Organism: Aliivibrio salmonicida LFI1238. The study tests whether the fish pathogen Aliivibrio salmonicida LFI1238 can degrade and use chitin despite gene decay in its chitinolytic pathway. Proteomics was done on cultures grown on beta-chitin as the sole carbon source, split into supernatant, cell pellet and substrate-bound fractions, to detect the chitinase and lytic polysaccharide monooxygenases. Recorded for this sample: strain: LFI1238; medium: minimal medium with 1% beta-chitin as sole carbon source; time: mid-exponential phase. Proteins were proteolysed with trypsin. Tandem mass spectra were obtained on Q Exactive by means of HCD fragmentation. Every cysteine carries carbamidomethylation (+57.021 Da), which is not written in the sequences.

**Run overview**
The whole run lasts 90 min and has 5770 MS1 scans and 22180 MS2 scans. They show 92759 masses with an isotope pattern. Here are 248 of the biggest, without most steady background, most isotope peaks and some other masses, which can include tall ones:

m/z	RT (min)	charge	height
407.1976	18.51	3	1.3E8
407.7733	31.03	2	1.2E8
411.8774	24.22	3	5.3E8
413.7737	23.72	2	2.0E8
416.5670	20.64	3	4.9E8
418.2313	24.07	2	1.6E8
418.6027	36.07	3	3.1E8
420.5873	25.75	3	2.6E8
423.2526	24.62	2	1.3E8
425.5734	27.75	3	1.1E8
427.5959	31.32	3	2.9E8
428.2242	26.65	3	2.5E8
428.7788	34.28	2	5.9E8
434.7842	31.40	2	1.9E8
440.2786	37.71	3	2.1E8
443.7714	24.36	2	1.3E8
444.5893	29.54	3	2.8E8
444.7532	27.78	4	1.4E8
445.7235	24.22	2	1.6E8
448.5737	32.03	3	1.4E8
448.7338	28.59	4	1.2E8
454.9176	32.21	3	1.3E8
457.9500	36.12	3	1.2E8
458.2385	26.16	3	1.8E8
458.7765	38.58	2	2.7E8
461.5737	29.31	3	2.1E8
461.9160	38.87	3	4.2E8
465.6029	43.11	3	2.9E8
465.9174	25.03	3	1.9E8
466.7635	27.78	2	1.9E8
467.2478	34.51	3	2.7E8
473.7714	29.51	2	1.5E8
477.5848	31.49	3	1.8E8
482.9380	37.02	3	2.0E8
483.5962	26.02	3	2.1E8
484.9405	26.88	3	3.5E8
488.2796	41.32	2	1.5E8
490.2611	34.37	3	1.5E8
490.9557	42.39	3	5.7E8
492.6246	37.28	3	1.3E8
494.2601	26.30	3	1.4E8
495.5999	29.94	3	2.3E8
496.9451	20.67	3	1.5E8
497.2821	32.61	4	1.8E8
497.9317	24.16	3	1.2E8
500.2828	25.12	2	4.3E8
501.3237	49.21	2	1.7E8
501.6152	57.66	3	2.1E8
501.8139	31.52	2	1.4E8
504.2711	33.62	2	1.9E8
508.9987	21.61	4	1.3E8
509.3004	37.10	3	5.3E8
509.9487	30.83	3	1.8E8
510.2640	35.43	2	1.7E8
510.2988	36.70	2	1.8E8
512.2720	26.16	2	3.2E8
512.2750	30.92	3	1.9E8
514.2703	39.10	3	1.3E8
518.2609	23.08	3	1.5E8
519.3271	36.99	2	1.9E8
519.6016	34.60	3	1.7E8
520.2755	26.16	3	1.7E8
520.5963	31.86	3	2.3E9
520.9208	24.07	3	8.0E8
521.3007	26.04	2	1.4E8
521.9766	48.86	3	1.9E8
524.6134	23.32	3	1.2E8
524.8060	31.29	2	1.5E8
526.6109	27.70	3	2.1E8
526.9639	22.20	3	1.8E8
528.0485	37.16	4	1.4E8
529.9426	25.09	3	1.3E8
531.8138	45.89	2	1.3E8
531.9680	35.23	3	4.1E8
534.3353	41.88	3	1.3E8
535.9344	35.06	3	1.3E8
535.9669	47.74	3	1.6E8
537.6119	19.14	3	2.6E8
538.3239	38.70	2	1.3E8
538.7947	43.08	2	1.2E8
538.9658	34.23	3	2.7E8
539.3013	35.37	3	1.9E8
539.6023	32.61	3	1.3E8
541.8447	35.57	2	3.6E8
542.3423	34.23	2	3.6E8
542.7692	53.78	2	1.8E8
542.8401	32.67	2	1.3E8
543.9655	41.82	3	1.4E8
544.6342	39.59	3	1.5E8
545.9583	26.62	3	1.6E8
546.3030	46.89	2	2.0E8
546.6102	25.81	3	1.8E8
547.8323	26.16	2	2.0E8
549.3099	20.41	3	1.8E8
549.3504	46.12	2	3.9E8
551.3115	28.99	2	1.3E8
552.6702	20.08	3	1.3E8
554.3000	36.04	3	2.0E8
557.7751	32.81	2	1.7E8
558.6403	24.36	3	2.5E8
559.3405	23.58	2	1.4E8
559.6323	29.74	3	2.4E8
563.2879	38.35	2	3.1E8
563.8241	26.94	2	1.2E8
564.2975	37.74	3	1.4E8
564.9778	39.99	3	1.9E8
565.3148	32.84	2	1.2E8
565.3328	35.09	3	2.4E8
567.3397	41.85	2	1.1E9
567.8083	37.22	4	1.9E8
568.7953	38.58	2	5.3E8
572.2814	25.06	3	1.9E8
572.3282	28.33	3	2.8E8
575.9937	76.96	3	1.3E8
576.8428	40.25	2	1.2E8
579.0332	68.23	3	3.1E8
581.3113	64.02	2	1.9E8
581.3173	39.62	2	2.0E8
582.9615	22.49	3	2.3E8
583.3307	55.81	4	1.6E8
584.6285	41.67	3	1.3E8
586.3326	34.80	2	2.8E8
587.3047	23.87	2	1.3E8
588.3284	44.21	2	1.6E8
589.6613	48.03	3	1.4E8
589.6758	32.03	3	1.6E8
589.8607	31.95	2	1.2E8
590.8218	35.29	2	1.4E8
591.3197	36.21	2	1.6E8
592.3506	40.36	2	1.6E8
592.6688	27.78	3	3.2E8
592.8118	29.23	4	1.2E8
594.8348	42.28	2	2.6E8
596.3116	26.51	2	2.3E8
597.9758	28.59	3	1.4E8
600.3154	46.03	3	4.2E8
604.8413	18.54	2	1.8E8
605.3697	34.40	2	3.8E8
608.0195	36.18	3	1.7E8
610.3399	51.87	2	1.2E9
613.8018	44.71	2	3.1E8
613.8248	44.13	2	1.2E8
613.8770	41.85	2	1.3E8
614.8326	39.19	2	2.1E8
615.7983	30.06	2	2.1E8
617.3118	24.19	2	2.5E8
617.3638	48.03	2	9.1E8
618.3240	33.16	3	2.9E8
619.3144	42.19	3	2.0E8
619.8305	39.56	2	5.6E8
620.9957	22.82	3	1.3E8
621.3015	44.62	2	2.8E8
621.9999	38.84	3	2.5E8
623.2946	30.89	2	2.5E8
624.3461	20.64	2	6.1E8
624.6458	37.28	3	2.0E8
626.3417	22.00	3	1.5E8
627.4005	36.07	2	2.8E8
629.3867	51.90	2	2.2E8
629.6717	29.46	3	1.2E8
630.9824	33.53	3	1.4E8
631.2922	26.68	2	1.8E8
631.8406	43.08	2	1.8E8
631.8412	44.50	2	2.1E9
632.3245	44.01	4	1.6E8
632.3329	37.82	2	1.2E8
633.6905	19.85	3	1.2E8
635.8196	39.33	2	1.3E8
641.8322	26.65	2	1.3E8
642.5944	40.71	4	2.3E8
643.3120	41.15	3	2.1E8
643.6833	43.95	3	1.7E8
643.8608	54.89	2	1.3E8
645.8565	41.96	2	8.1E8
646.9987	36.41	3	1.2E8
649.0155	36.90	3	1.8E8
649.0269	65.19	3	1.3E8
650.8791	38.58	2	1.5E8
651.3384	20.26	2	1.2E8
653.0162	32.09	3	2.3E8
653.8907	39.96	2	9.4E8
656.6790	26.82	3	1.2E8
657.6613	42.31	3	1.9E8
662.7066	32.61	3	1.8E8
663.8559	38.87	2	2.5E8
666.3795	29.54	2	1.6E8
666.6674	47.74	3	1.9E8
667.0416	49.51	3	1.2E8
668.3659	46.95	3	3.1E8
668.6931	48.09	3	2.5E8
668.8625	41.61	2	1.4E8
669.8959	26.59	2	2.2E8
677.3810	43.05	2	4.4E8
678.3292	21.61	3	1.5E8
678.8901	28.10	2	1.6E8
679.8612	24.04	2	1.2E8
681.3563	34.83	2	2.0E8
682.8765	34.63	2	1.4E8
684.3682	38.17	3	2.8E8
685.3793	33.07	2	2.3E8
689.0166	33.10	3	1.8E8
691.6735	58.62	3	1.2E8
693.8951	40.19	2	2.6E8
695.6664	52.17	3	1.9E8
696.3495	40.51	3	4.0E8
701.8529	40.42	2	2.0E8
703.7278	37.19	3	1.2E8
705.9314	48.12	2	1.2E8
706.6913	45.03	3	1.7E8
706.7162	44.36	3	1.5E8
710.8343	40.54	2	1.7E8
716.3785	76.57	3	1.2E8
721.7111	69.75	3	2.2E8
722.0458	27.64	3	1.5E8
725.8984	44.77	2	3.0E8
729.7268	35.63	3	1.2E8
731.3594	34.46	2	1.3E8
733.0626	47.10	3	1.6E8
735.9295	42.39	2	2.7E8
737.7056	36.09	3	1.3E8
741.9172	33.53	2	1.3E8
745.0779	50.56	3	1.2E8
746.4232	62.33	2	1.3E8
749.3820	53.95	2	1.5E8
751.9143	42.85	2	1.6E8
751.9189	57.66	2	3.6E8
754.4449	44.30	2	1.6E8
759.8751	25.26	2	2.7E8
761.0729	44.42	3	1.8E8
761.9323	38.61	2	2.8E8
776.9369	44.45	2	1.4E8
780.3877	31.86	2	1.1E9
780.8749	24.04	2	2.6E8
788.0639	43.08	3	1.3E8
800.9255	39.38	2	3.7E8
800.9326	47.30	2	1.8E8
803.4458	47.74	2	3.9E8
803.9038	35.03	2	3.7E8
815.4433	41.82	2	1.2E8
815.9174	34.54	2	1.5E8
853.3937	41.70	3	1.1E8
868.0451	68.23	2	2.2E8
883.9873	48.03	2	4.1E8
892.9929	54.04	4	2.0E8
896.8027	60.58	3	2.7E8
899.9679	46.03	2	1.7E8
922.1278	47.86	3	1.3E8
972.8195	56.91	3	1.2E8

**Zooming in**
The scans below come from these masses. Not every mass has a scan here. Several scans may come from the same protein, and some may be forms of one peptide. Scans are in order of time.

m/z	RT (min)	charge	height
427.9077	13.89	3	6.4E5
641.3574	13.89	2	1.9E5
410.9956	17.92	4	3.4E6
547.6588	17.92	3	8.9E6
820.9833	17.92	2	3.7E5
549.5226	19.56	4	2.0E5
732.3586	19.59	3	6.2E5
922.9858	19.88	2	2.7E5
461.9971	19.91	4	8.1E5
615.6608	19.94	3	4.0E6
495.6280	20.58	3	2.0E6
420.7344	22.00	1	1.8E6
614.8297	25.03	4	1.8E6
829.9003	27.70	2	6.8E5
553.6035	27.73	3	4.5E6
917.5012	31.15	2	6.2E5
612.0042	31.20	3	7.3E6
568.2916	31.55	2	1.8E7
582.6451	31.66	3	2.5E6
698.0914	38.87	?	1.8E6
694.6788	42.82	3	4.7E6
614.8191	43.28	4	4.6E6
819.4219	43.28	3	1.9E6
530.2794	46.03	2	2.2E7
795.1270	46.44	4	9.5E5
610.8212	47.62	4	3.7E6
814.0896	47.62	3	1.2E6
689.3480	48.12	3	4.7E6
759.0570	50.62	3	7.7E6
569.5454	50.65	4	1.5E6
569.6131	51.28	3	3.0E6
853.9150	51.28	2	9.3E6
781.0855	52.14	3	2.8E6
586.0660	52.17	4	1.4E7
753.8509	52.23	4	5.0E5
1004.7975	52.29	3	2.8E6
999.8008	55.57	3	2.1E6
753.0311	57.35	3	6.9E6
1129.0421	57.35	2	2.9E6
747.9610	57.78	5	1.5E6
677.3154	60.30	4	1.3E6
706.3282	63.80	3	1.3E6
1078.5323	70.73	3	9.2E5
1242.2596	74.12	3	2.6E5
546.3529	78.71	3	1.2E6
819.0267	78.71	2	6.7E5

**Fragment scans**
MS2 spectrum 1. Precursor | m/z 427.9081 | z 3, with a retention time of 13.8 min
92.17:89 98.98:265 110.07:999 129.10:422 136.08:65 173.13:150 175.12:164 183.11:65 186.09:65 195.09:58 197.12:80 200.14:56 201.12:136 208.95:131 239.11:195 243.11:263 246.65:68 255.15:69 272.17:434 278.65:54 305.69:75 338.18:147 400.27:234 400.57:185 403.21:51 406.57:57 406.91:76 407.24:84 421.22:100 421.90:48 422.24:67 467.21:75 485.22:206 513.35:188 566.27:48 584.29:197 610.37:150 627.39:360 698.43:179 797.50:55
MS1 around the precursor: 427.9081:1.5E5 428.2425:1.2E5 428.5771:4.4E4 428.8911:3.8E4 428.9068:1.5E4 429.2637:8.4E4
Rank 1: HTVM(+15.99)VANLKPR [99%]
Peak annotations: 110.07 imm H; 173.13 int TV-CO; 175.12 y1; 183.11 int TV-H2O; 186.09 int AN; 201.12 int TV; 239.11 b2; 243.11 b4^2; 255.15 y2-NH3; 272.17 y2; 305.69 y5-NH3^2; 338.18 b3; 400.27 y3; 406.57 prec-CH4SO^3; 406.91 prec-CH4SO^3 M+1; 407.24 prec-CH4SO^3 M+2; 421.22 b4-CH4SO; 421.90 prec-H2O^3; 422.24 prec-H2O^3 M+1; 467.21 b4-H2O; 485.22 b4; 513.35 y4; 566.27 b5-H2O; 584.29 b5; 610.37 y5-NH3; 627.39 y5; 698.43 y6; 797.50 y7

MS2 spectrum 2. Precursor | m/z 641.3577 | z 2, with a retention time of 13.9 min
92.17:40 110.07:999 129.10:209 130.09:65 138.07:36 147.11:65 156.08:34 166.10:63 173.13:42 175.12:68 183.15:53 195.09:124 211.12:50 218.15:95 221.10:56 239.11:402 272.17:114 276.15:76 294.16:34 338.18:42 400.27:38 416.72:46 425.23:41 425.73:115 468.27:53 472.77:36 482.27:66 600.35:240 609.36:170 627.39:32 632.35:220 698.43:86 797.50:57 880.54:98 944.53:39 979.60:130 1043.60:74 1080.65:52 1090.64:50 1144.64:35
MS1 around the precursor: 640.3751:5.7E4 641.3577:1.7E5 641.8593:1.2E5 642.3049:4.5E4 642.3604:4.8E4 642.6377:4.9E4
The same neutral mass as scan 1, in a different charge state and at about the same time. The peaks in common include that scan's b2, b3, y1, y2, y3, y5, y6 and y7.
Rank 1: HTVM(+15.99)VANLKPR [99%]
Peak annotations: 110.07 imm H; 175.12 y1; 211.12 a2; 221.10 b2-H2O; 239.11 b2; 272.17 y2; 338.18 b3; 400.27 y3; 472.77 y8^2; 609.36 prec-CH4SO^2; 627.39 y5; 632.35 prec-H2O^2; 698.43 y6; 797.50 y7; 880.54 y8-CH4SO; 944.53 y8; 979.60 y9-CH4SO; 1043.60 y9; 1080.65 y10-CH4SO; 1144.64 y10

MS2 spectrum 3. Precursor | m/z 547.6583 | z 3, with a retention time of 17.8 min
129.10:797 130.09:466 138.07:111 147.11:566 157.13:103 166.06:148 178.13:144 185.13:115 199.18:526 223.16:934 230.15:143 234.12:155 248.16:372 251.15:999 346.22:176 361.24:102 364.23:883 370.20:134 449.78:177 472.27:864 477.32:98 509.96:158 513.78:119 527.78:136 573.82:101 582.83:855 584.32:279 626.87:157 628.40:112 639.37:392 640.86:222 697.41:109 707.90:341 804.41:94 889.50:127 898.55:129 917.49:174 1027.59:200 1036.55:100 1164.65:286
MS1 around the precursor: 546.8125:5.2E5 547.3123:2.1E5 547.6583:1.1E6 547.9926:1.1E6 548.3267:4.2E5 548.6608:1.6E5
Rank 1: LLHIHENRPGILTK [99%]
Peak annotations: 129.10 y1-H2O; 130.09 y1-NH3; 147.11 y1; 199.18 a2; 223.16 int LH-CO; 230.15 y2-H2O; 248.16 y2; 251.15 int LH; 346.22 b3-H2O; 361.24 y3; 364.23 b3; 449.78 y8^2; 472.27 y12^3; 477.32 b4; 509.96 y13^3; 573.82 y10-H2O^2; 582.83 y10^2; 584.32 b10^2; 628.40 y6; 639.37 y11^2; 640.86 b11^2; 697.41 b12^2; 707.90 y12^2; 898.55 y8; 1027.59 y9; 1164.65 y10

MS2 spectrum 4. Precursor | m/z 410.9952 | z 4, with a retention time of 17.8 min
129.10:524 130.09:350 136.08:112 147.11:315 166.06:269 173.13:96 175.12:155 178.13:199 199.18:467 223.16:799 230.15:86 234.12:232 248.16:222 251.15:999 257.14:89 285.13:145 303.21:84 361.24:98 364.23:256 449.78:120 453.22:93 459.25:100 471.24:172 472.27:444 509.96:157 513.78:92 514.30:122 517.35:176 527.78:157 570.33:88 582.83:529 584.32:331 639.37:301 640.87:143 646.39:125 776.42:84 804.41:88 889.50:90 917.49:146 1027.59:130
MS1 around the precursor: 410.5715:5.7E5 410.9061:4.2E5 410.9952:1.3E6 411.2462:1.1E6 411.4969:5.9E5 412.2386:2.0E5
Same neutral mass as scan 3, at another charge and at about the same time. Shared peaks include that scan's y2, y3, y8^2, y9, y10^2, y11^2, y12^3 and y13^3.
Rank 1: LLHIHENRPGILTK [99%]
Peak annotations: 129.10 y1-H2O; 130.09 y1-NH3; 147.11 y1; 199.18 a2; 223.16 int LH-CO; 230.15 y2-H2O; 248.16 y2; 251.15 int LH; 361.24 y3; 364.23 b3; 449.78 y8^2; 472.27 y12^3; 509.96 y13^3; 514.30 y9^2; 582.83 y10^2; 584.32 b10^2; 639.37 y11^2; 640.87 b11^2; 1027.59 y9

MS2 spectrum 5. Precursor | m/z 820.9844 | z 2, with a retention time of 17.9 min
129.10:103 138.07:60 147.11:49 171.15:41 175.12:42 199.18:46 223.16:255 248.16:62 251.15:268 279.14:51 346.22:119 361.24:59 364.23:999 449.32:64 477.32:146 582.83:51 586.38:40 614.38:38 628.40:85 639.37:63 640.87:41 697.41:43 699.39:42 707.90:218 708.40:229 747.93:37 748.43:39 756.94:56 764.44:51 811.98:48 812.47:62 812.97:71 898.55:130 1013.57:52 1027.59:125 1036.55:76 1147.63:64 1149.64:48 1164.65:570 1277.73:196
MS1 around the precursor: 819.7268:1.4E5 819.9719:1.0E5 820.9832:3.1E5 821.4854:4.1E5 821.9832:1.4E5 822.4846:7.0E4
The same neutral mass as scan 3, at another charge and at about the same time. The peaks in common include that scan's y3, y6, y8, y9, y10, y10^2, y11^2 and y12^2.
Rank 1: LLHIHENRPGILTK [99%]
Peak annotations: 129.10 y1-H2O; 147.11 y1; 199.18 a2; 223.16 int LH-CO; 248.16 y2; 251.15 int LH; 346.22 b3-H2O; 361.24 y3; 364.23 b3; 449.32 a4; 477.32 b4; 582.83 y10^2; 586.38 a5; 614.38 b5; 628.40 y6; 639.37 y11^2; 640.87 b11^2; 697.41 b12^2; 699.39 y12-NH3^2; 707.90 y12^2; 708.40 y12^2 M+1; 747.93 b13^2; 748.43 b13^2 M+1; 764.44 y13^2; 811.98 prec-H2O^2; 812.47 prec-NH3^2; 812.97 prec-NH3^2 M+1; 898.55 y8; 1013.57 b8; 1027.59 y9; 1147.63 y10-NH3; 1149.64 b10-H2O; 1164.65 y10; 1277.73 y11

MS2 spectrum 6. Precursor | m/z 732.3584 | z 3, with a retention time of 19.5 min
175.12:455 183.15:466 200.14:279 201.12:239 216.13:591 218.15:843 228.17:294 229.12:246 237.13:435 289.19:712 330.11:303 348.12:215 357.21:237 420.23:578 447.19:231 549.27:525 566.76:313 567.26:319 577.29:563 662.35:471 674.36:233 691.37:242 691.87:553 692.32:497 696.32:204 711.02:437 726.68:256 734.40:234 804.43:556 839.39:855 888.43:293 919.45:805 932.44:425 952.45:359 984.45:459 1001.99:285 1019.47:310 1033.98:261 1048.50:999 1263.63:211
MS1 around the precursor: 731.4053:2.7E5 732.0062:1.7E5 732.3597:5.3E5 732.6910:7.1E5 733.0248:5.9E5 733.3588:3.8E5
Rank 1: KVEAM(+15.99)VEESKEDAAIEMAAK [99%]
Peak annotations: 200.14 y2-H2O; 201.12 y2-NH3; 216.13 int SK; 218.15 y2; 228.17 b2; 229.12 int VE; 289.19 y3; 330.11 int EAM(+15.99)-H2O; 348.12 int EAM(+15.99); 357.21 b3; 420.23 y4; 447.19 int VEAM(+15.99); 549.27 y5; 662.35 y6; 674.36 b6; 696.32 b12^2; 711.02 prec-CH4SO^3; 726.68 prec-NH3^3; 804.43 y8; 888.43 b16^2; 919.45 y9; 932.44 b8; 952.45 y18-CH4SO^2; 984.45 y18^2; 1001.99 y19-CH4SO^2; 1019.47 b9; 1033.98 y19^2; 1048.50 y10; 1263.63 y12

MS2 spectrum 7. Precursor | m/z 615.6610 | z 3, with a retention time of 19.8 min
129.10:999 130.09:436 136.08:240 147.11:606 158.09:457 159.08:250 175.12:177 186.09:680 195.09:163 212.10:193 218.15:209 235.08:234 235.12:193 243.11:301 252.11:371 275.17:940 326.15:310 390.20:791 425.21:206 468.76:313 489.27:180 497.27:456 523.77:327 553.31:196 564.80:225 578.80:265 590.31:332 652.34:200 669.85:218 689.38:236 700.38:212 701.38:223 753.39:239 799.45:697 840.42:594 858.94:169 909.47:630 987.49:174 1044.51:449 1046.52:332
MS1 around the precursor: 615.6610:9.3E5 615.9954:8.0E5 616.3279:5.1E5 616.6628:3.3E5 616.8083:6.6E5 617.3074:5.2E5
Rank 1: KPNNVFVHGYVTVN(+0.98)GAK [99%]
Peak annotations: 129.10 y1-H2O; 130.09 y1-NH3; 136.08 imm Y; 147.11 y1; 195.09 int HG; 212.10 int PN; 218.15 y2; 275.17 y3; 326.15 int PNN; 390.20 y4; 425.21 int PNNV; 468.76 b8^2; 489.27 y5; 497.27 b9^2; 523.77 y10^2; 553.31 b5; 578.80 b10^2; 590.31 y6; 669.85 b12-H2O^2; 689.38 y7; 700.38 b6; 753.39 y14^2; 799.45 b7; 858.94 y16^2; 909.47 y9; 1046.52 y10

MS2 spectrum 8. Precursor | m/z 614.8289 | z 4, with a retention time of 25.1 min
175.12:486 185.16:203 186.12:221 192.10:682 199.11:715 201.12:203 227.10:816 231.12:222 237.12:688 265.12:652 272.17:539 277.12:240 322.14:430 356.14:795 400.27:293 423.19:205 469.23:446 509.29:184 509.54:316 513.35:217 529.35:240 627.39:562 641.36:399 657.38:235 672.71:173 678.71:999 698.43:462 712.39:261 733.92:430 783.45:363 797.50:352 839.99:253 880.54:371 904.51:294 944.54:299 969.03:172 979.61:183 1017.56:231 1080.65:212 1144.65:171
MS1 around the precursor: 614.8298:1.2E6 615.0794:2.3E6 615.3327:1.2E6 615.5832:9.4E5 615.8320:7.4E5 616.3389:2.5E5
Against scan 1, the neutral mass is about 1174.58 Da heavier. The peaks in common include that scan's y1, y2, y3, y4, y5, y6 and y7.
Rank 1: SAYTPEELVGKHTVM(+15.99)VANLKPR [99%]
Peak annotations: 175.12 y1; 186.12 int GK; 199.11 int TP; 201.12 int TV; 227.10 int PE; 237.12 int YT-CO; 265.12 int YT; 272.17 y2; 322.14 b3; 356.14 int PEE; 400.27 y3; 423.19 b4; 469.23 int PEEL; 513.35 y4; 627.39 y5; 641.36 y11^2; 678.71 y18^3; 698.43 y6; 712.39 y19^3; 733.92 y13^2; 783.45 y14^2; 797.50 y7; 839.99 y15^2; 880.54 y8-CH4SO; 904.51 y16^2; 944.54 y8; 969.03 y17^2; 979.61 y9-CH4SO; 1017.56 y18^2; 1080.65 y10-CH4SO; 1144.65 y10

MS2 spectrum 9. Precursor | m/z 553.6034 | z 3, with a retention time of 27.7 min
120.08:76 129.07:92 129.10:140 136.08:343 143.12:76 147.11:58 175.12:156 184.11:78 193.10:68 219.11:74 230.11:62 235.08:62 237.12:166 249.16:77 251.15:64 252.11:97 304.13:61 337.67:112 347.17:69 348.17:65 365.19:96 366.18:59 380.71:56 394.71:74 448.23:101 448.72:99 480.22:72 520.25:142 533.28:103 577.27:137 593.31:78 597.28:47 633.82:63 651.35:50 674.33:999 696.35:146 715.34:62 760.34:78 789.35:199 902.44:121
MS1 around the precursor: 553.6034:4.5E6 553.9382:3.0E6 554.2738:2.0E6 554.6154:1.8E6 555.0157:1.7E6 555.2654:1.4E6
Rank 1: AGTYLNHLDPECLR [99%]
Peak annotations: 129.07 b2; 136.08 imm Y; 175.12 y1; 230.11 b3; 251.15 int HL; 252.11 int NH; 337.67 y5^2; 365.19 int LNH; 366.18 int HLD; 448.23 y3; 480.22 int NHLD; 520.25 y8^2; 577.27 y4; 597.28 b11-H2O^2; 633.82 y10^2; 674.33 y5; 715.34 y11^2; 789.35 y6; 902.44 y7

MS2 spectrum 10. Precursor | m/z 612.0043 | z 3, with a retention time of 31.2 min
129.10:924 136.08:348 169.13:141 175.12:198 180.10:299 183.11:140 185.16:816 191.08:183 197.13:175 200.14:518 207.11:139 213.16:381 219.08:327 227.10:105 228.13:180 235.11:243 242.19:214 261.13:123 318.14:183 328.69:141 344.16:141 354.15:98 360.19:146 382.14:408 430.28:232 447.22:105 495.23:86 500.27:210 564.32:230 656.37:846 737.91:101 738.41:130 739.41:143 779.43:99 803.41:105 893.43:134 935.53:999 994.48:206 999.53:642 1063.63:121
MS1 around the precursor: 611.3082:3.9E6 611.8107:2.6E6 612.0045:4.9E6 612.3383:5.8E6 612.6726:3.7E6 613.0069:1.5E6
Rank 1: VLM(+15.99)AYLKPVM(+15.99)PELAAR [99%]
Peak annotations: 136.08 imm Y; 169.13 int PV-CO; 175.12 y1; 185.16 a2; 191.08 int M(+15.99)A-CO; 197.13 int PV; 207.11 int AY-CO; 213.16 b2; 219.08 int M(+15.99)A; 227.10 int PE; 235.11 int AY; 242.19 int LK; 261.13 int LM(+15.99); 328.69 y6^2; 344.16 int PVM(+15.99); 360.19 b3; 382.14 int M(+15.99)AY; 430.28 y4; 495.23 int LM(+15.99)AY; 500.27 y9^2; 564.32 y10^2; 656.37 y6; 737.91 y13^2; 738.41 y13^2 M+1; 739.41 y7-CH4SO; 803.41 y7; 935.53 y9-CH4SO; 999.53 y9; 1063.63 y10-CH4SO

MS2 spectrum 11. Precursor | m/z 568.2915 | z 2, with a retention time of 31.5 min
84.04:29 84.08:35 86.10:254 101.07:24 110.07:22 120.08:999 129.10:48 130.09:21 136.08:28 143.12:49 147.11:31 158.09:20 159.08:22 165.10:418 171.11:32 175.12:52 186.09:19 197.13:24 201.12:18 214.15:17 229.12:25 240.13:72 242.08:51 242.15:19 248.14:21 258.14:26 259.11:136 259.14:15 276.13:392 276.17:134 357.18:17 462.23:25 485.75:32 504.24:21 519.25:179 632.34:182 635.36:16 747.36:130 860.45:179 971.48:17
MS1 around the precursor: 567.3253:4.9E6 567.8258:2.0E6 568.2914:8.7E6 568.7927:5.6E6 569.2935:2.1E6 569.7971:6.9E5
Rank 1: FQLDIGGETR [99%]
Peak annotations: 84.04 imm E-H2O; 86.10 imm L/I; 101.07 imm Q; 120.08 imm F; 143.12 int IG-CO; 158.09 y1-NH3; 171.11 int IG; 175.12 y1; 201.12 int LD-CO; 214.15 int QL-CO; 229.12 int LD; 242.15 int QL; 248.14 a2; 259.11 b2-NH3; 259.14 y2-NH3; 276.13 b2; 276.17 y2; 357.18 int QLD; 462.23 y4; 485.75 y9-H2O^2; 504.24 b4; 519.25 y5; 632.34 y6; 747.36 y7; 860.45 y8; 971.48 y9-NH3

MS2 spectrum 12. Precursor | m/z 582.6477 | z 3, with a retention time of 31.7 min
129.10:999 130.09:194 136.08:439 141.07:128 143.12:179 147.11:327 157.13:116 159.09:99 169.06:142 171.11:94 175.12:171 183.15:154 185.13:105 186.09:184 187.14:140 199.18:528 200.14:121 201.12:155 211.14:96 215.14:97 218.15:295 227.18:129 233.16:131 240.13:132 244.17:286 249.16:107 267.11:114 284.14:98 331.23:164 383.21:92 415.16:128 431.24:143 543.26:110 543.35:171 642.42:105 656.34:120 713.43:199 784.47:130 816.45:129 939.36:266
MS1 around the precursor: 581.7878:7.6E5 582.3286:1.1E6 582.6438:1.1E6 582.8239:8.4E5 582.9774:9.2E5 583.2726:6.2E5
Rank 1: ANQYIDEKAPWVLAK [90%]
Peak annotations: 129.10 y1-H2O; 130.09 y1-NH3; 136.08 imm Y; 147.11 y1; 159.09 imm W; 169.06 b2-NH3; 186.09 b2; 200.14 y2-H2O; 201.12 y2-NH3; 218.15 y2; 331.23 y3; 383.21 int PWV; 713.43 y6; 784.47 y7

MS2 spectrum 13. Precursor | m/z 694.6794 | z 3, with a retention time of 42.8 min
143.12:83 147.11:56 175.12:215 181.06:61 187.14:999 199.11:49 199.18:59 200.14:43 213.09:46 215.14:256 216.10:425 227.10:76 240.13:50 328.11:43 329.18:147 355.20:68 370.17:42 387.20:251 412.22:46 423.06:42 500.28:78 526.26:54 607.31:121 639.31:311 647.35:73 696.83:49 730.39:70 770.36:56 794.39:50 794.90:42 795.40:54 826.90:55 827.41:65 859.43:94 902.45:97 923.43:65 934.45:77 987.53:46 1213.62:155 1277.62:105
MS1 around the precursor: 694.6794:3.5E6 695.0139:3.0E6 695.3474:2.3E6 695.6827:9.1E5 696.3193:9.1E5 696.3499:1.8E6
Rank 1: TISQLFDPEKEM(+15.99)FLPDR [99%]
Peak annotations: 175.12 y1; 187.14 a2; 199.11 int PE-CO; 213.09 int DP; 215.14 b2; 216.10 int SQ; 227.10 int PE; 329.18 int ISQ; 355.20 int PEK; 370.17 y3-NH3; 387.20 y3; 412.22 b4-H2O; 500.28 y4; 526.26 y8^2; 607.31 y10-CH4SO^2; 639.31 y10^2; 647.35 y5; 696.83 y11^2; 730.39 y6-CH4SO; 770.36 y12^2; 794.39 y6; 794.90 y13-CH4SO^2; 795.40 y13-CH4SO^2 M+1; 826.90 y13^2; 827.41 y13^2 M+1; 859.43 y7-CH4SO; 902.45 y15-CH4SO^2; 923.43 y7; 934.45 y15^2; 987.53 y8-CH4SO; 1213.62 y10-CH4SO; 1277.62 y10

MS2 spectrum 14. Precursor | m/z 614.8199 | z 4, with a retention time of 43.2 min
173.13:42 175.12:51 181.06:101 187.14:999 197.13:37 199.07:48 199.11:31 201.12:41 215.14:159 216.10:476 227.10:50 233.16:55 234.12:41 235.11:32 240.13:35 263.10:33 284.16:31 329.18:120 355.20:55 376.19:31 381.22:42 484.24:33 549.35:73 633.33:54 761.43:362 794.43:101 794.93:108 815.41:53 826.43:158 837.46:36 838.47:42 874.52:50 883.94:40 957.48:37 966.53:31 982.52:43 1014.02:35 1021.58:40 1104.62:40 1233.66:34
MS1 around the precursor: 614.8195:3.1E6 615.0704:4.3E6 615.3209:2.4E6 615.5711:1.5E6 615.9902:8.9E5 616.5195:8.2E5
Against scan 13, the neutral mass is about 374.23 Da heavier. The peaks in common include that scan's b2. Moved by the same mass, divided by the ion's charge: scan 13's y1 to 549.35 (y4 here), y3 to 761.43 (y6 here), y4 to 874.52 (y7 here), y5 to 1021.58 (y8 here), y10^2 to 826.43 (y13^2 here).
Rank 1: TISQLFDPEKEM(+15.99)FLPDRFVK [99%]
Peak annotations: 173.13 int IS-CO; 187.14 a2; 197.13 y3^2; 199.11 int PE-CO; 201.12 int IS; 215.14 b2; 216.10 int SQ; 227.10 int PE; 235.11 int FD-CO; 263.10 int FD; 284.16 b3-H2O; 329.18 int ISQ; 355.20 int PEK; 376.19 int LFD; 381.22 y6^2; 484.24 int PEKE; 549.35 y4; 761.43 y6; 794.43 y13-CH4SO^2; 794.93 y13-CH4SO^2 M+1; 826.43 y13^2; 874.52 y7; 883.94 y14^2; 957.48 y15^2; 1014.02 y16^2; 1021.58 y8; 1104.62 y9-CH4SO; 1233.66 y10-CH4SO

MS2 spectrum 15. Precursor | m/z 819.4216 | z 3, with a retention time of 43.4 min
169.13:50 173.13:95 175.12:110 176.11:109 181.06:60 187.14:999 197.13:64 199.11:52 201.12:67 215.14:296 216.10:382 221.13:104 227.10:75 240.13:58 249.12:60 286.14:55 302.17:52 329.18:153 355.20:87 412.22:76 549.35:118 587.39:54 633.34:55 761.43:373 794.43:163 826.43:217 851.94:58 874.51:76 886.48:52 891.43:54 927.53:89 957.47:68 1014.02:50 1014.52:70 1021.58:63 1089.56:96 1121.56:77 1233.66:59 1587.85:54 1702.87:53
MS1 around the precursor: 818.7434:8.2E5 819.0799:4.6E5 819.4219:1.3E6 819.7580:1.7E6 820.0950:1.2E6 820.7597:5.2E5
Same neutral mass as scan 14, in a different charge state and at about the same time. The peaks in common include that scan's y3^2, y4, y6, y7, y8, y13^2, y15^2 and y16^2.
Rank 1: TISQLFDPEKEM(+15.99)FLPDRFVK [99%]
Peak annotations: 173.13 int IS-CO; 187.14 a2; 197.13 y3^2; 199.11 int PE-CO; 201.12 int IS; 215.14 b2; 216.10 int SQ; 227.10 int PE; 302.17 b3; 329.18 int ISQ; 355.20 int PEK; 412.22 b4-H2O; 549.35 y4; 761.43 y6; 794.43 y13-CH4SO^2; 826.43 y13^2; 874.51 y7; 957.47 y15^2; 1014.02 y16^2; 1014.52 y16^2 M+1; 1021.58 y8; 1089.56 y18-CH4SO^2; 1121.56 y18^2; 1233.66 y10-CH4SO; 1587.85 y13-CH4SO; 1702.87 y14-CH4SO

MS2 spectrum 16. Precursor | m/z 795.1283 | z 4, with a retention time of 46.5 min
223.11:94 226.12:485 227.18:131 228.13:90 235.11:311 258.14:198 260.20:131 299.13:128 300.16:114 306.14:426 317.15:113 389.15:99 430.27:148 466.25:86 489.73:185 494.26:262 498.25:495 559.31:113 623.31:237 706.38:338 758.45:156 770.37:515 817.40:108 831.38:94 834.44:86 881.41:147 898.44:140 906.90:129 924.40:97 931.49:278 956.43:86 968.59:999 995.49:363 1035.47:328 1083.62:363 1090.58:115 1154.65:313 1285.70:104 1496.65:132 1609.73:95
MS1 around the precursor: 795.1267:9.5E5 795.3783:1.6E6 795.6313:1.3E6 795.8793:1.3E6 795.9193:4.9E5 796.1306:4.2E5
Rank 1: SAVSGATPVM(+15.99)KDSEHFFFDLPQFESM(+15.99)LK [90%]
Peak annotations: 258.14 b3; 260.20 y2; 317.15 int SGAT; 430.27 y4-CH4SO; 466.25 y8-CH4SO^2; 489.73 y8-NH3^2; 494.26 y4; 498.25 y8^2; 559.31 y5-CH4SO; 623.31 y5; 706.38 y6-CH4SO; 770.37 y6; 834.44 y7-CH4SO; 881.41 y7-NH3; 898.44 y7; 931.49 y8-CH4SO; 995.49 y8; 1035.47 b19^2

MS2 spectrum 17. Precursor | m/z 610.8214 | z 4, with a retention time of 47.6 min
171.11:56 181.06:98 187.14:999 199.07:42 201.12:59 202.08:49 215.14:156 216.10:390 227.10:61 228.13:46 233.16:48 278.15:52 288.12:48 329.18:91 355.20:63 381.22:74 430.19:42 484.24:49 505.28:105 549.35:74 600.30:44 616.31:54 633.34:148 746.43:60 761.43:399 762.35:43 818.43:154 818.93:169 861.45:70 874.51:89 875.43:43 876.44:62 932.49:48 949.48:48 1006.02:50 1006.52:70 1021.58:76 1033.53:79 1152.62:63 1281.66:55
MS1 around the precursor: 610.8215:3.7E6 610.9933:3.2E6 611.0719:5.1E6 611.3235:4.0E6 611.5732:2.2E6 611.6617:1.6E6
Compared with scan 15, the neutral mass is about 15.99 Da lighter. The peaks in common include scan 15's b2, y4, y6, y7 and y8. Moved by the same mass, divided by the ion's charge: that scan's y13^2 to 818.43, y15^2 to 949.48, y16^2 to 1006.02.
Rank 1: TISQLFDPEKEMFLPDRFVK [99%]
Peak annotations: 187.14 a2; 201.12 int IS; 215.14 b2; 216.10 int SQ; 227.10 int PE; 329.18 int ISQ; 355.20 int PEK; 381.22 y6^2; 484.24 int PEKE; 549.35 y4; 761.43 y6; 762.35 int PEKEMF; 818.43 y13^2; 818.93 y13^2 M+1; 874.51 y7; 949.48 y15^2; 1006.02 y16^2; 1006.52 y16^2 M+1; 1021.58 y8; 1152.62 y9; 1281.66 y10

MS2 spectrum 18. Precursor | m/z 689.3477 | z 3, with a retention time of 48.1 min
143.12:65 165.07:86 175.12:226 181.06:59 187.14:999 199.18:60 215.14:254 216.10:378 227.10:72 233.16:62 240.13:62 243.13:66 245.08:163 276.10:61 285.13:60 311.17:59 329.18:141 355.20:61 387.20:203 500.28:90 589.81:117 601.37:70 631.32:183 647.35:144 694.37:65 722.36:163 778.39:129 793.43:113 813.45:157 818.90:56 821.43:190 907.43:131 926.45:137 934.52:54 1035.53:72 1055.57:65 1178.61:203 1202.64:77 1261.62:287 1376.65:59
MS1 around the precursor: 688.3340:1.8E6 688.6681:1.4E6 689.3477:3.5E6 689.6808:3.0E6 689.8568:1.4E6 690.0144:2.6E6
Against scan 13, this peptide measures about 16.00 Da lighter. The peaks in common include that scan's b2, y1, y3, y4 and y5. Moved by the same mass, divided by the ion's charge: scan 13's y6 to 778.39, y7 to 907.43, y10 to 1261.62, y10^2 to 631.32, y13^2 to 818.90.
Rank 1: TISQLFDPEKEMFLPDR [99%]
Peak annotations: 175.12 y1; 187.14 a2; 215.14 b2; 216.10 int SQ; 227.10 int PE; 311.17 int ISQ-H2O; 329.18 int ISQ; 355.20 int PEK; 387.20 y3; 500.28 y4; 631.32 y10^2; 647.35 y5; 778.39 y6; 818.90 y13^2; 907.43 y7; 926.45 y15^2; 1035.53 y8; 1261.62 y10; 1376.65 y11

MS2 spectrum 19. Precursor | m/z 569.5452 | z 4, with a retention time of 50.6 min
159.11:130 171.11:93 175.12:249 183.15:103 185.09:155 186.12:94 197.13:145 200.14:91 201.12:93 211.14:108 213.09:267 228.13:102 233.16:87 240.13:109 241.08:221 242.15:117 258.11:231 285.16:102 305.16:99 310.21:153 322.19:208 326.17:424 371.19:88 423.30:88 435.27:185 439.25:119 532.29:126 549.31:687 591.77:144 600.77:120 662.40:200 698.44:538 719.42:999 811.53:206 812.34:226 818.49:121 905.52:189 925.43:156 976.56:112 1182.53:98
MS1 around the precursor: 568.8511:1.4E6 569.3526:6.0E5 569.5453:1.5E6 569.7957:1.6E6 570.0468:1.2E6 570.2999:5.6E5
Rank 1: EEGKEQELQEVASVGINLFR [99%]
Peak annotations: 171.11 int VA; 175.12 y1; 186.12 int GK; 200.14 int IN-CO; 228.13 int IN; 241.08 b2-H2O; 242.15 int LQ; 258.11 int EQ; 285.16 int GIN; 305.16 y2-NH3; 322.19 y2; 371.19 int QEL; 435.27 y3; 532.29 y4-NH3; 549.31 y4; 591.77 b10-H2O^2; 600.77 b10^2; 662.40 y5; 719.42 y6; 812.34 b7-H2O; 818.49 y7; 905.52 y8; 925.43 b8-H2O; 976.56 y9; 1182.53 b10-H2O

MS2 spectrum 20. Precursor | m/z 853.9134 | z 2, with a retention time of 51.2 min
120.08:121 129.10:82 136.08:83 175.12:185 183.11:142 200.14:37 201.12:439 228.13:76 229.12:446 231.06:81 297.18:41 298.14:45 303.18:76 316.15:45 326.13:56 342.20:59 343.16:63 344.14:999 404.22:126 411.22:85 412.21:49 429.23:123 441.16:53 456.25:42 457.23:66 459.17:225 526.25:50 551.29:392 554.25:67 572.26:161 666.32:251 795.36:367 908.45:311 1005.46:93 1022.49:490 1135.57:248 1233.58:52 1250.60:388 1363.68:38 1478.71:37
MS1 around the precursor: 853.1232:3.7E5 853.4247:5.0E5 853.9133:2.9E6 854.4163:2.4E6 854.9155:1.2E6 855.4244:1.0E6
Rank 1: IDDIDLNLEDFTQR [99%]
Peak annotations: 120.08 imm F; 175.12 y1; 200.14 int LN-CO; 201.12 a2; 228.13 int LN; 229.12 b2; 231.06 int DD; 303.18 y2; 316.15 a3; 326.13 b3-H2O; 342.20 int IDL; 343.16 int DLN; 344.14 b3; 404.22 y3; 429.23 a4; 456.25 int IDLN; 457.23 b4; 459.17 int DDID; 551.29 y4; 554.25 b5-H2O; 572.26 b5; 666.32 y5; 795.36 y6; 908.45 y7; 1005.46 y8-NH3; 1022.49 y8; 1135.57 y9; 1233.58 y10-NH3; 1250.60 y10; 1363.68 y11; 1478.71 y12

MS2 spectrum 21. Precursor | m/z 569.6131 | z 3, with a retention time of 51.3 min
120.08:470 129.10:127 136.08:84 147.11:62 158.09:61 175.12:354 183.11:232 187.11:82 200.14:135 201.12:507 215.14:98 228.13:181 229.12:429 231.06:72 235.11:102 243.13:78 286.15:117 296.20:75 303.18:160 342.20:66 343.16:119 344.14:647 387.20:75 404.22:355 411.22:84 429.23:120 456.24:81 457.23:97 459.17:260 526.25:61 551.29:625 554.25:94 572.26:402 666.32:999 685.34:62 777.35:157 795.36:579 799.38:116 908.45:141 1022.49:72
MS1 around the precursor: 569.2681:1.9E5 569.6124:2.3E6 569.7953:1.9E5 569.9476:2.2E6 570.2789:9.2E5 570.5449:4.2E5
The same neutral mass as scan 20, at another charge and at about the same time. Shared peaks include scan 20's y1, y2, y3, y4, y5, y6, y7 and y8.
Rank 1: IDDIDLNLEDFTQR [99%]
Peak annotations: 120.08 imm F; 158.09 y1-NH3; 175.12 y1; 200.14 int LN-CO; 201.12 a2; 215.14 int LE-CO; 228.13 int LN; 229.12 b2; 231.06 int DD; 243.13 int LE; 286.15 y2-NH3; 303.18 y2; 342.20 int IDL; 343.16 int DLN; 344.14 b3; 387.20 y3-NH3; 404.22 y3; 429.23 a4; 456.24 int IDLN; 457.23 b4; 459.17 int DDID; 551.29 y4; 554.25 b5-H2O; 572.26 b5; 666.32 y5; 685.34 b6; 777.35 y6-H2O; 795.36 y6; 799.38 b7; 908.45 y7; 1022.49 y8

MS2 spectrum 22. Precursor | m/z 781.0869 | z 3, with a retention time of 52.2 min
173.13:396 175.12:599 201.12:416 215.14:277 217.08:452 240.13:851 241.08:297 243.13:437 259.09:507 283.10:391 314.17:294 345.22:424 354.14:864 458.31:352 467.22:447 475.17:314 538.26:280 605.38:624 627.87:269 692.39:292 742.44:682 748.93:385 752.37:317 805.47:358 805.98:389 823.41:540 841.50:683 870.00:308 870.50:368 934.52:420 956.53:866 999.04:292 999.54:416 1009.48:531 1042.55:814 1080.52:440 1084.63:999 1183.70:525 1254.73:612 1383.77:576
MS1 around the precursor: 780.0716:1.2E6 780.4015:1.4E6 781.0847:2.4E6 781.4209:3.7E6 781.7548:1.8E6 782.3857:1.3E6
Rank 1: GSLSEEELLEAVKDVHFIGLR [99%]
Peak annotations: 173.13 int SL-CO; 175.12 y1; 201.12 int SL; 215.14 int EL-CO; 217.08 int SE; 240.13 b3-H2O; 241.08 int EE-H2O; 243.13 int EL; 259.09 int EE; 314.17 int LEA; 345.22 y3; 458.31 y4; 475.17 int SEEE; 605.38 y5; 627.87 y11^2; 692.39 y12^2; 742.44 y6; 748.93 y13^2; 805.47 y14^2; 805.98 y14^2 M+1; 841.50 y7; 870.00 y15^2; 870.50 y15^2 M+1; 934.52 y16^2; 956.53 y8; 999.04 y17^2; 999.54 y17^2 M+1; 1042.55 y18^2; 1084.63 y9; 1183.70 y10; 1254.73 y11; 1383.77 y12

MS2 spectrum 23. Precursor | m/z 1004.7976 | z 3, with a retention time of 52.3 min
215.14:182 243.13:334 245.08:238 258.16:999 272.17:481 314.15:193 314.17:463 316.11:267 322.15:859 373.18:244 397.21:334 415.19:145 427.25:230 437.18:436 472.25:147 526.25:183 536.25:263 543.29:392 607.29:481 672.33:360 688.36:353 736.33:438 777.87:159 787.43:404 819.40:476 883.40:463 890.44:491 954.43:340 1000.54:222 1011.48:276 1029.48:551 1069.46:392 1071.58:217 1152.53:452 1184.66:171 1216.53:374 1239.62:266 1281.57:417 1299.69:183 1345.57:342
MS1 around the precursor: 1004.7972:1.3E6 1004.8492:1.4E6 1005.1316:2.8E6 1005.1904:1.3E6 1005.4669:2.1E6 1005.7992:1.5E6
Rank 1: ANQTELDKEPIADEIEFDAFEAVDM(+15.99)R [99%]
Peak annotations: 215.14 int EL-CO; 243.13 int EL; 245.08 int DE; 258.16 y2-CH4SO; 314.15 b3; 316.11 int ADE; 322.15 y2; 373.18 y3-CH4SO; 397.21 int PIAD; 415.19 b4; 437.18 y3; 472.25 y4-CH4SO; 526.25 int PIADE; 536.25 y4; 543.29 y5-CH4SO; 607.29 y5; 672.33 y6-CH4SO; 736.33 y6; 777.87 b14^2; 819.40 y7-CH4SO; 883.40 y7; 890.44 y8-CH4SO; 954.43 y8; 1029.48 b9; 1069.46 y9; 1152.53 y10-CH4SO; 1216.53 y10; 1239.62 b11; 1281.57 y11-CH4SO; 1345.57 y11
Likely co-fragmented peptide: ALELLM(+15.99)EEQGIVENKDLANVVSLSEPR, charge 3, m/z 1004.86; its peaks: 272.17 y2; 314.17 b3; 427.25 b4; 688.36 y6; 787.43 y7; 1000.54 y9; 1071.58 y10; 1184.66 y11; 1299.69 y12

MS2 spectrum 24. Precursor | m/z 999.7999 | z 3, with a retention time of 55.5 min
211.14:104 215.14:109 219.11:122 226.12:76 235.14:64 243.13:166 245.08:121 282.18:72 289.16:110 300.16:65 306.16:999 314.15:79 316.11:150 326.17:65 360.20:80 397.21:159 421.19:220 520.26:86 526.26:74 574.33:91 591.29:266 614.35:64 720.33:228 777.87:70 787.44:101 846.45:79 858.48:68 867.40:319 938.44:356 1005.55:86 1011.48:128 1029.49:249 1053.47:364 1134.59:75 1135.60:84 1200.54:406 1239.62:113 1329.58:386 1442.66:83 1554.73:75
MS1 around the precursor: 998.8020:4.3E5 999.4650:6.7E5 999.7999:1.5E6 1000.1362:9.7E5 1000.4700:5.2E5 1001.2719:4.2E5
Rank 1: ANQTELDKEPIADEIEFDAFEAVDMR selected as M+1 [99%]
Peak annotations: 211.14 int PI; 215.14 int EL-CO; 219.11 int AF; 243.13 int EL; 245.08 int DE; 282.18 int PIA; 300.16 int IAD; 306.16 y2; 314.15 b3; 316.11 int ADE; 397.21 int PIAD; 421.19 y3; 520.26 y4; 591.29 y5; 720.33 y6; 777.87 b14^2; 867.40 y7; 938.44 y8; 1029.49 b9; 1053.47 y9; 1200.54 y10; 1239.62 b11; 1329.58 y11; 1442.66 y12; 1554.73 b14

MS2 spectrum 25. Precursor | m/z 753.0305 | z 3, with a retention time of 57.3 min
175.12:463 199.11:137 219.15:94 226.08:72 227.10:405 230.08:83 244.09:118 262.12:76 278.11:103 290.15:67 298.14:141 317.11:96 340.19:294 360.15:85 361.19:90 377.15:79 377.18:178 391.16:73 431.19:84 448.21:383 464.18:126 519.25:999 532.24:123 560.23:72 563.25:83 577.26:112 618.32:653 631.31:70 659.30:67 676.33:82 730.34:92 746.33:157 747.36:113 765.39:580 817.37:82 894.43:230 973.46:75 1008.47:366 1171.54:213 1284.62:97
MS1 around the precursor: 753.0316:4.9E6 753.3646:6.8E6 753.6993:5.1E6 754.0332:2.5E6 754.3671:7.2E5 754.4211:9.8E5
Rank 1: LSDNFVAPELYNEFVAASDR [99%]
Peak annotations: 175.12 y1; 199.11 int PE-CO; 226.08 int NE-H2O; 227.10 int PE; 230.08 int DN; 244.09 int NE; 262.12 int NF; 278.11 int YN; 290.15 y2; 298.14 b3-H2O; 317.11 int SDN; 340.19 int PEL; 360.15 y3-NH3; 361.19 int NFV; 377.15 int DNF; 377.18 y3; 391.16 int NEF; 431.19 y4-NH3; 448.21 y4; 464.18 int SDNF; 519.25 y5; 560.23 b5-NH3; 577.26 b5; 618.32 y6; 659.30 b6-NH3; 676.33 b6; 730.34 b7-NH3; 746.33 int PELYNE; 747.36 b7; 765.39 y7; 894.43 y8; 973.46 b9; 1008.47 y9; 1171.54 y10; 1284.62 y11

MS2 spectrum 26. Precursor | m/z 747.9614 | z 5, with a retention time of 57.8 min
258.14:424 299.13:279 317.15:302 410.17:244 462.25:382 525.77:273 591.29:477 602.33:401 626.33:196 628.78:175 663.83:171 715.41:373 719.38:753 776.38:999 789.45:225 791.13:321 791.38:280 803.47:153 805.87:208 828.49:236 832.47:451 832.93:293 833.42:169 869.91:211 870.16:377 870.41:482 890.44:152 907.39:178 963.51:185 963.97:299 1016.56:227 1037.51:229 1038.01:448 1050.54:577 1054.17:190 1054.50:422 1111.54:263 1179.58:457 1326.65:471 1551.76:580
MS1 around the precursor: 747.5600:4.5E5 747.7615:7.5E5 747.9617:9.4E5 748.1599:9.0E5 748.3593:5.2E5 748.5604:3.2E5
Rank 1: SAVSGATPVM(+15.99)KDSEHFFFDLPQFESMLKEWTR selected as M+2 [98%]
Peak annotations: 258.14 b3; 317.15 int SGAT; 410.17 int FFD; 462.25 y3; 525.77 y8^2; 591.29 y4; 663.83 y10^2; 719.38 y5; 776.38 y12^2; 832.47 y6; 832.93 y13^2; 890.44 y14^2; 963.51 y7; 963.97 y15^2; 1037.51 y16^2; 1038.01 y16^2 M+1; 1050.54 y8; 1054.17 y25^3; 1054.50 y25^3 M+1; 1179.58 y9; 1326.65 y10; 1551.76 y12

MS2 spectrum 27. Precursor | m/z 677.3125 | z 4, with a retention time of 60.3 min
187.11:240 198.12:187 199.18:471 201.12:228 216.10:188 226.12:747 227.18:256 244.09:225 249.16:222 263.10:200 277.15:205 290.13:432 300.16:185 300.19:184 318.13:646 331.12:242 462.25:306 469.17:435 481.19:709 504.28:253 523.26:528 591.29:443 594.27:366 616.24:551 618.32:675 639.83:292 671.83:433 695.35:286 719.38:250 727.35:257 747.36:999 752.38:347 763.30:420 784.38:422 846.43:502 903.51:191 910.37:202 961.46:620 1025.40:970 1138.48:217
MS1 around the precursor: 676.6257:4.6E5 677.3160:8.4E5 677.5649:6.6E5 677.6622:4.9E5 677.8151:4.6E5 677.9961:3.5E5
Rank 1: DSEHFFFDLPQFESM(+15.99)LKEWTR selected as M+1 [98%]
Peak annotations: 462.25 y3; 469.17 b4; 523.26 y12^3; 591.29 y4; 616.24 b5; 639.83 y10-CH4SO^2; 671.83 y10^2; 719.38 y5; 727.35 y11-NH3^2; 752.38 y12-CH4SO^2; 763.30 b6; 784.38 y12^2; 910.37 b7; 1025.40 b8; 1138.48 b9

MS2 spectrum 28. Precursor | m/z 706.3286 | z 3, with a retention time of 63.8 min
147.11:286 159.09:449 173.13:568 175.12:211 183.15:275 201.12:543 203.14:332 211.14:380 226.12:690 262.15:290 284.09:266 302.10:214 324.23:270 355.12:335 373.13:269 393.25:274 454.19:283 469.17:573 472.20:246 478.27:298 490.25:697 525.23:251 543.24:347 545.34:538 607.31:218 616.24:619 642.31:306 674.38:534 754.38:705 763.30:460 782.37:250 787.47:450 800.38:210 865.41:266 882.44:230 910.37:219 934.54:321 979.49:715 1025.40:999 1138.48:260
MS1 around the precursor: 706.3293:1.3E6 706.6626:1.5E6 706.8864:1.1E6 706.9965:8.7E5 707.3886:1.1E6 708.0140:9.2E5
Rank 1: DSEHFFFDLPQFESMLK [99%]
Peak annotations: 147.11 y1; 183.15 int LP-CO; 211.14 int LP; 226.12 int PQ; 469.17 b4; 478.27 y4; 490.25 y8^2; 607.31 y5; 616.24 b5; 754.38 y6; 763.30 b6; 865.41 y7-NH3; 882.44 y7; 910.37 b7; 979.49 y8; 1025.40 b8; 1138.48 b9
Likely co-fragmented peptide: EGDAVAVGTPLLSLA, charge 2, m/z 706.89; its peaks: 203.14 y2; 302.10 b3; 373.13 b4; 472.20 b5; 543.24 b6; 642.31 b7; 800.38 b9

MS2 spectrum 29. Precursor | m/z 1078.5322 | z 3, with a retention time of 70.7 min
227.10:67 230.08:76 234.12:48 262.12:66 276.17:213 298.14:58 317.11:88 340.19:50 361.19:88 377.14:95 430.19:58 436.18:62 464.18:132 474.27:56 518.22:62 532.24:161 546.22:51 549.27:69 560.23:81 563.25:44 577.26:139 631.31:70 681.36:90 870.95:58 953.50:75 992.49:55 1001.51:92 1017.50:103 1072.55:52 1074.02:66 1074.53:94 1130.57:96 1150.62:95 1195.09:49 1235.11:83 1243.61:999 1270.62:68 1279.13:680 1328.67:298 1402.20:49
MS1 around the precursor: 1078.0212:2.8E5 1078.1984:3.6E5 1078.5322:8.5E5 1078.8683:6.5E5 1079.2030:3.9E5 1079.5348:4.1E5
Rank 1: LSDNFVAPELYNEFVAASDRIAELYETR selected as M+1 [90%]
Peak annotations: 227.10 int PE; 230.08 int DN; 234.12 int NF-CO; 262.12 int NF; 276.17 y2; 298.14 b3-H2O; 317.11 int SDN; 340.19 int PEL; 361.19 int NFV; 377.14 int DNF; 430.19 b4; 464.18 int SDNF; 549.27 a5; 560.23 b5-NH3; 577.26 b5; 681.36 y5; 870.95 y15^2; 992.49 y17^2; 1074.02 y18^2; 1074.53 y18^2 M+1; 1130.57 y19^2; 1150.62 y9; 1195.09 y20^2; 1235.11 y21-NH3^2; 1243.61 y21^2; 1270.62 y22-NH3^2; 1279.13 y22^2; 1328.67 y23^2; 1402.20 y24^2

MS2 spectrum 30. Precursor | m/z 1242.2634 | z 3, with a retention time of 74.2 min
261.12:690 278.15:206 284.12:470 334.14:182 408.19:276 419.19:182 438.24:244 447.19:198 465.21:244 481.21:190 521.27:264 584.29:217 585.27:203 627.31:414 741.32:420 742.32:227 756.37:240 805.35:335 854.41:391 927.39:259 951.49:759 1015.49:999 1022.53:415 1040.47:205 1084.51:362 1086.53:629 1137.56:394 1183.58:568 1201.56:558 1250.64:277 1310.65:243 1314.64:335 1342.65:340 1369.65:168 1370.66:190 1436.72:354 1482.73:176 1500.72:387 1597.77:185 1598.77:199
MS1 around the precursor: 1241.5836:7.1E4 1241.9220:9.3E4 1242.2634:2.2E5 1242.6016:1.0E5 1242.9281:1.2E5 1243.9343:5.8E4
Rank 1: DAPYFGFEIPGETNKFFYVWLDAPIGYM(+15.99)GSFK selected as M+2 [75%] / DAPYFGFEIPGETN(+0.98)KFFYVWLDAPIGYM(+15.99)GSFK selected as M+1 [15%]
The extra dalton could be deamidation or an isotope peak.
Peak annotations, assuming the first: 284.12 b3; 334.14 int GFE; 408.19 int PYF; 419.19 a4; 438.24 y4; 447.19 b4; 465.21 int PYFG; 481.21 int FGFE; 521.27 y5-CH4SO; 585.27 y5; 627.31 int PGETNK; 741.32 int PYFGFE; 805.35 y7; 927.39 b8; 951.49 y9-CH4SO; 1015.49 y9; 1022.53 y10-CH4SO; 1040.47 b9; 1086.53 y10; 1137.56 y11-CH4SO; 1201.56 y11; 1250.64 y12-CH4SO; 1314.64 y12; 1436.72 y13-CH4SO; 1500.72 y13

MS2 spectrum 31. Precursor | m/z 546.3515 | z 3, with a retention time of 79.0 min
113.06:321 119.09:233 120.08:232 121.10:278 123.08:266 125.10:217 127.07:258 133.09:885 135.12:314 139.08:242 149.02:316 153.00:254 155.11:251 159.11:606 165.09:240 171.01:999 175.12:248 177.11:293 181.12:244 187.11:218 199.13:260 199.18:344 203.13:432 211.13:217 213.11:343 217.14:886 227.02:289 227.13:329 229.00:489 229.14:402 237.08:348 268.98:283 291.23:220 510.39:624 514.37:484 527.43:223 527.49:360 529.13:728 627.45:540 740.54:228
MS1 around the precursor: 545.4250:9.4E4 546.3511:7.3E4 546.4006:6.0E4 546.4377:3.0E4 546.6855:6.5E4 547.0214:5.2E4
Rank 1: SVAELVLGQILLLLR [90%]
Peak annotations: 159.11 a2; 175.12 y1; 187.11 b2; 514.37 y4; 627.45 y5; 740.54 y6

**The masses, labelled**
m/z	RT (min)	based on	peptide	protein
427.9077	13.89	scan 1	HTVM(+15.99)VANLKPR	metG
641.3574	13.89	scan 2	HTVM(+15.99)VANLKPR	metG
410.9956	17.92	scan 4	LLHIHENRPGILTK	serA
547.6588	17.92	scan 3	LLHIHENRPGILTK	serA
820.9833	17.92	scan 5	LLHIHENRPGILTK	serA
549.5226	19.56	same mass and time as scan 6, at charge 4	KVEAM(+15.99)VEESKEDAAIEMAAK	metG
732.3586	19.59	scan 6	KVEAM(+15.99)VEESKEDAAIEMAAK	metG
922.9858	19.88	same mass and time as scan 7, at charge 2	KPNNVFVHGYVTVN(+0.98)GAK	metG
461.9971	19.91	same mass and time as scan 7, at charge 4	KPNNVFVHGYVTVN(+0.98)GAK	metG
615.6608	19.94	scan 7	KPNNVFVHGYVTVN(+0.98)GAK	metG
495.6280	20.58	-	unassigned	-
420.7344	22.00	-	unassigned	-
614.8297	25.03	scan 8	SAYTPEELVGKHTVM(+15.99)VANLKPR	metG
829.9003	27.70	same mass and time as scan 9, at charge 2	AGTYLNHLDPECLR	metG
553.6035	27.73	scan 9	AGTYLNHLDPECLR	metG
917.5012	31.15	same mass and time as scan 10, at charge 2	VLM(+15.99)AYLKPVM(+15.99)PELAAR	metG
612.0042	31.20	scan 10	VLM(+15.99)AYLKPVM(+15.99)PELAAR	metG
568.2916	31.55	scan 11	FQLDIGGETR	metG
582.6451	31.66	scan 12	ANQYIDEKAPWVLAK	metG
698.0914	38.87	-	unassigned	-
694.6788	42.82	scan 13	TISQLFDPEKEM(+15.99)FLPDR	metG
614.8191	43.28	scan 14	TISQLFDPEKEM(+15.99)FLPDRFVK	metG
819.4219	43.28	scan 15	TISQLFDPEKEM(+15.99)FLPDRFVK	metG
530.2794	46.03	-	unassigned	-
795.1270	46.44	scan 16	SAVSGATPVM(+15.99)KDSEHFFFDLPQFESM(+15.99)LK	metG
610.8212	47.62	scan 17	TISQLFDPEKEMFLPDRFVK	metG
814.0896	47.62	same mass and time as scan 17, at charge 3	TISQLFDPEKEMFLPDRFVK	metG
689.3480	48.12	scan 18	TISQLFDPEKEMFLPDR	metG
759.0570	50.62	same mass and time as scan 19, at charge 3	EEGKEQELQEVASVGINLFR	metG
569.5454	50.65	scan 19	EEGKEQELQEVASVGINLFR	metG
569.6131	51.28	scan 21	IDDIDLNLEDFTQR	metG
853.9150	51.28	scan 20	IDDIDLNLEDFTQR	metG
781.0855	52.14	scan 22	GSLSEEELLEAVKDVHFIGLR	serA
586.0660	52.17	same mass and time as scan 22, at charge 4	GSLSEEELLEAVKDVHFIGLR	serA
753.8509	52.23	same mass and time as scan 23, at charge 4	ANQTELDKEPIADEIEFDAFEAVDM(+15.99)R	metG
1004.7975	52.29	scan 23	ANQTELDKEPIADEIEFDAFEAVDM(+15.99)R	metG
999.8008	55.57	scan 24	ANQTELDKEPIADEIEFDAFEAVDMR selected as M+1	metG
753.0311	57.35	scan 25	LSDNFVAPELYNEFVAASDR	metG
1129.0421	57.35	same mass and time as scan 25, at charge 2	LSDNFVAPELYNEFVAASDR	metG
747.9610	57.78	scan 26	SAVSGATPVM(+15.99)KDSEHFFFDLPQFESMLKEWTR selected as M+2	metG
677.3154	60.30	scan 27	DSEHFFFDLPQFESM(+15.99)LKEWTR selected as M+1	metG
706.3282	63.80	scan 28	DSEHFFFDLPQFESMLK	metG
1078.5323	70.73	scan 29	LSDNFVAPELYNEFVAASDRIAELYETR selected as M+1	metG
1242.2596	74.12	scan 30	DAPYFGFEIPGETNKFFYVWLDAPIGYM(+15.99)GSFK selected as M+2 (uncertain)	metG
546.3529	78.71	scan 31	SVAELVLGQILLLLR	serA
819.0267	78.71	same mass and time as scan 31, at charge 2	SVAELVLGQILLLLR	serA

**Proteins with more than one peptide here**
- Scans 1, 2, 6, 7, 8, 9, 10, 11, 12, 13, 14, 15, 16, 17, 18, 19, 20, 21, 23, 24, 25, 26, 27, 28, 29 and 30: 20 peptides of Methionine--tRNA ligase (metG, B6EIY5). These scans cover residues 124-143, 176-207, 235-266, 316-332, 343-356, 367-380, 408-435, 451-501, 538-557, 567-592, 611-620 and 628-649 of its 686 residues.
- Scans 3, 4, 5, 22 and 31: 3 peptides of D-3-phosphoglycerate dehydrogenase (serA, B6EKP8). These scans cover residues 40-60, 111-125 and 341-354 of its 409 residues.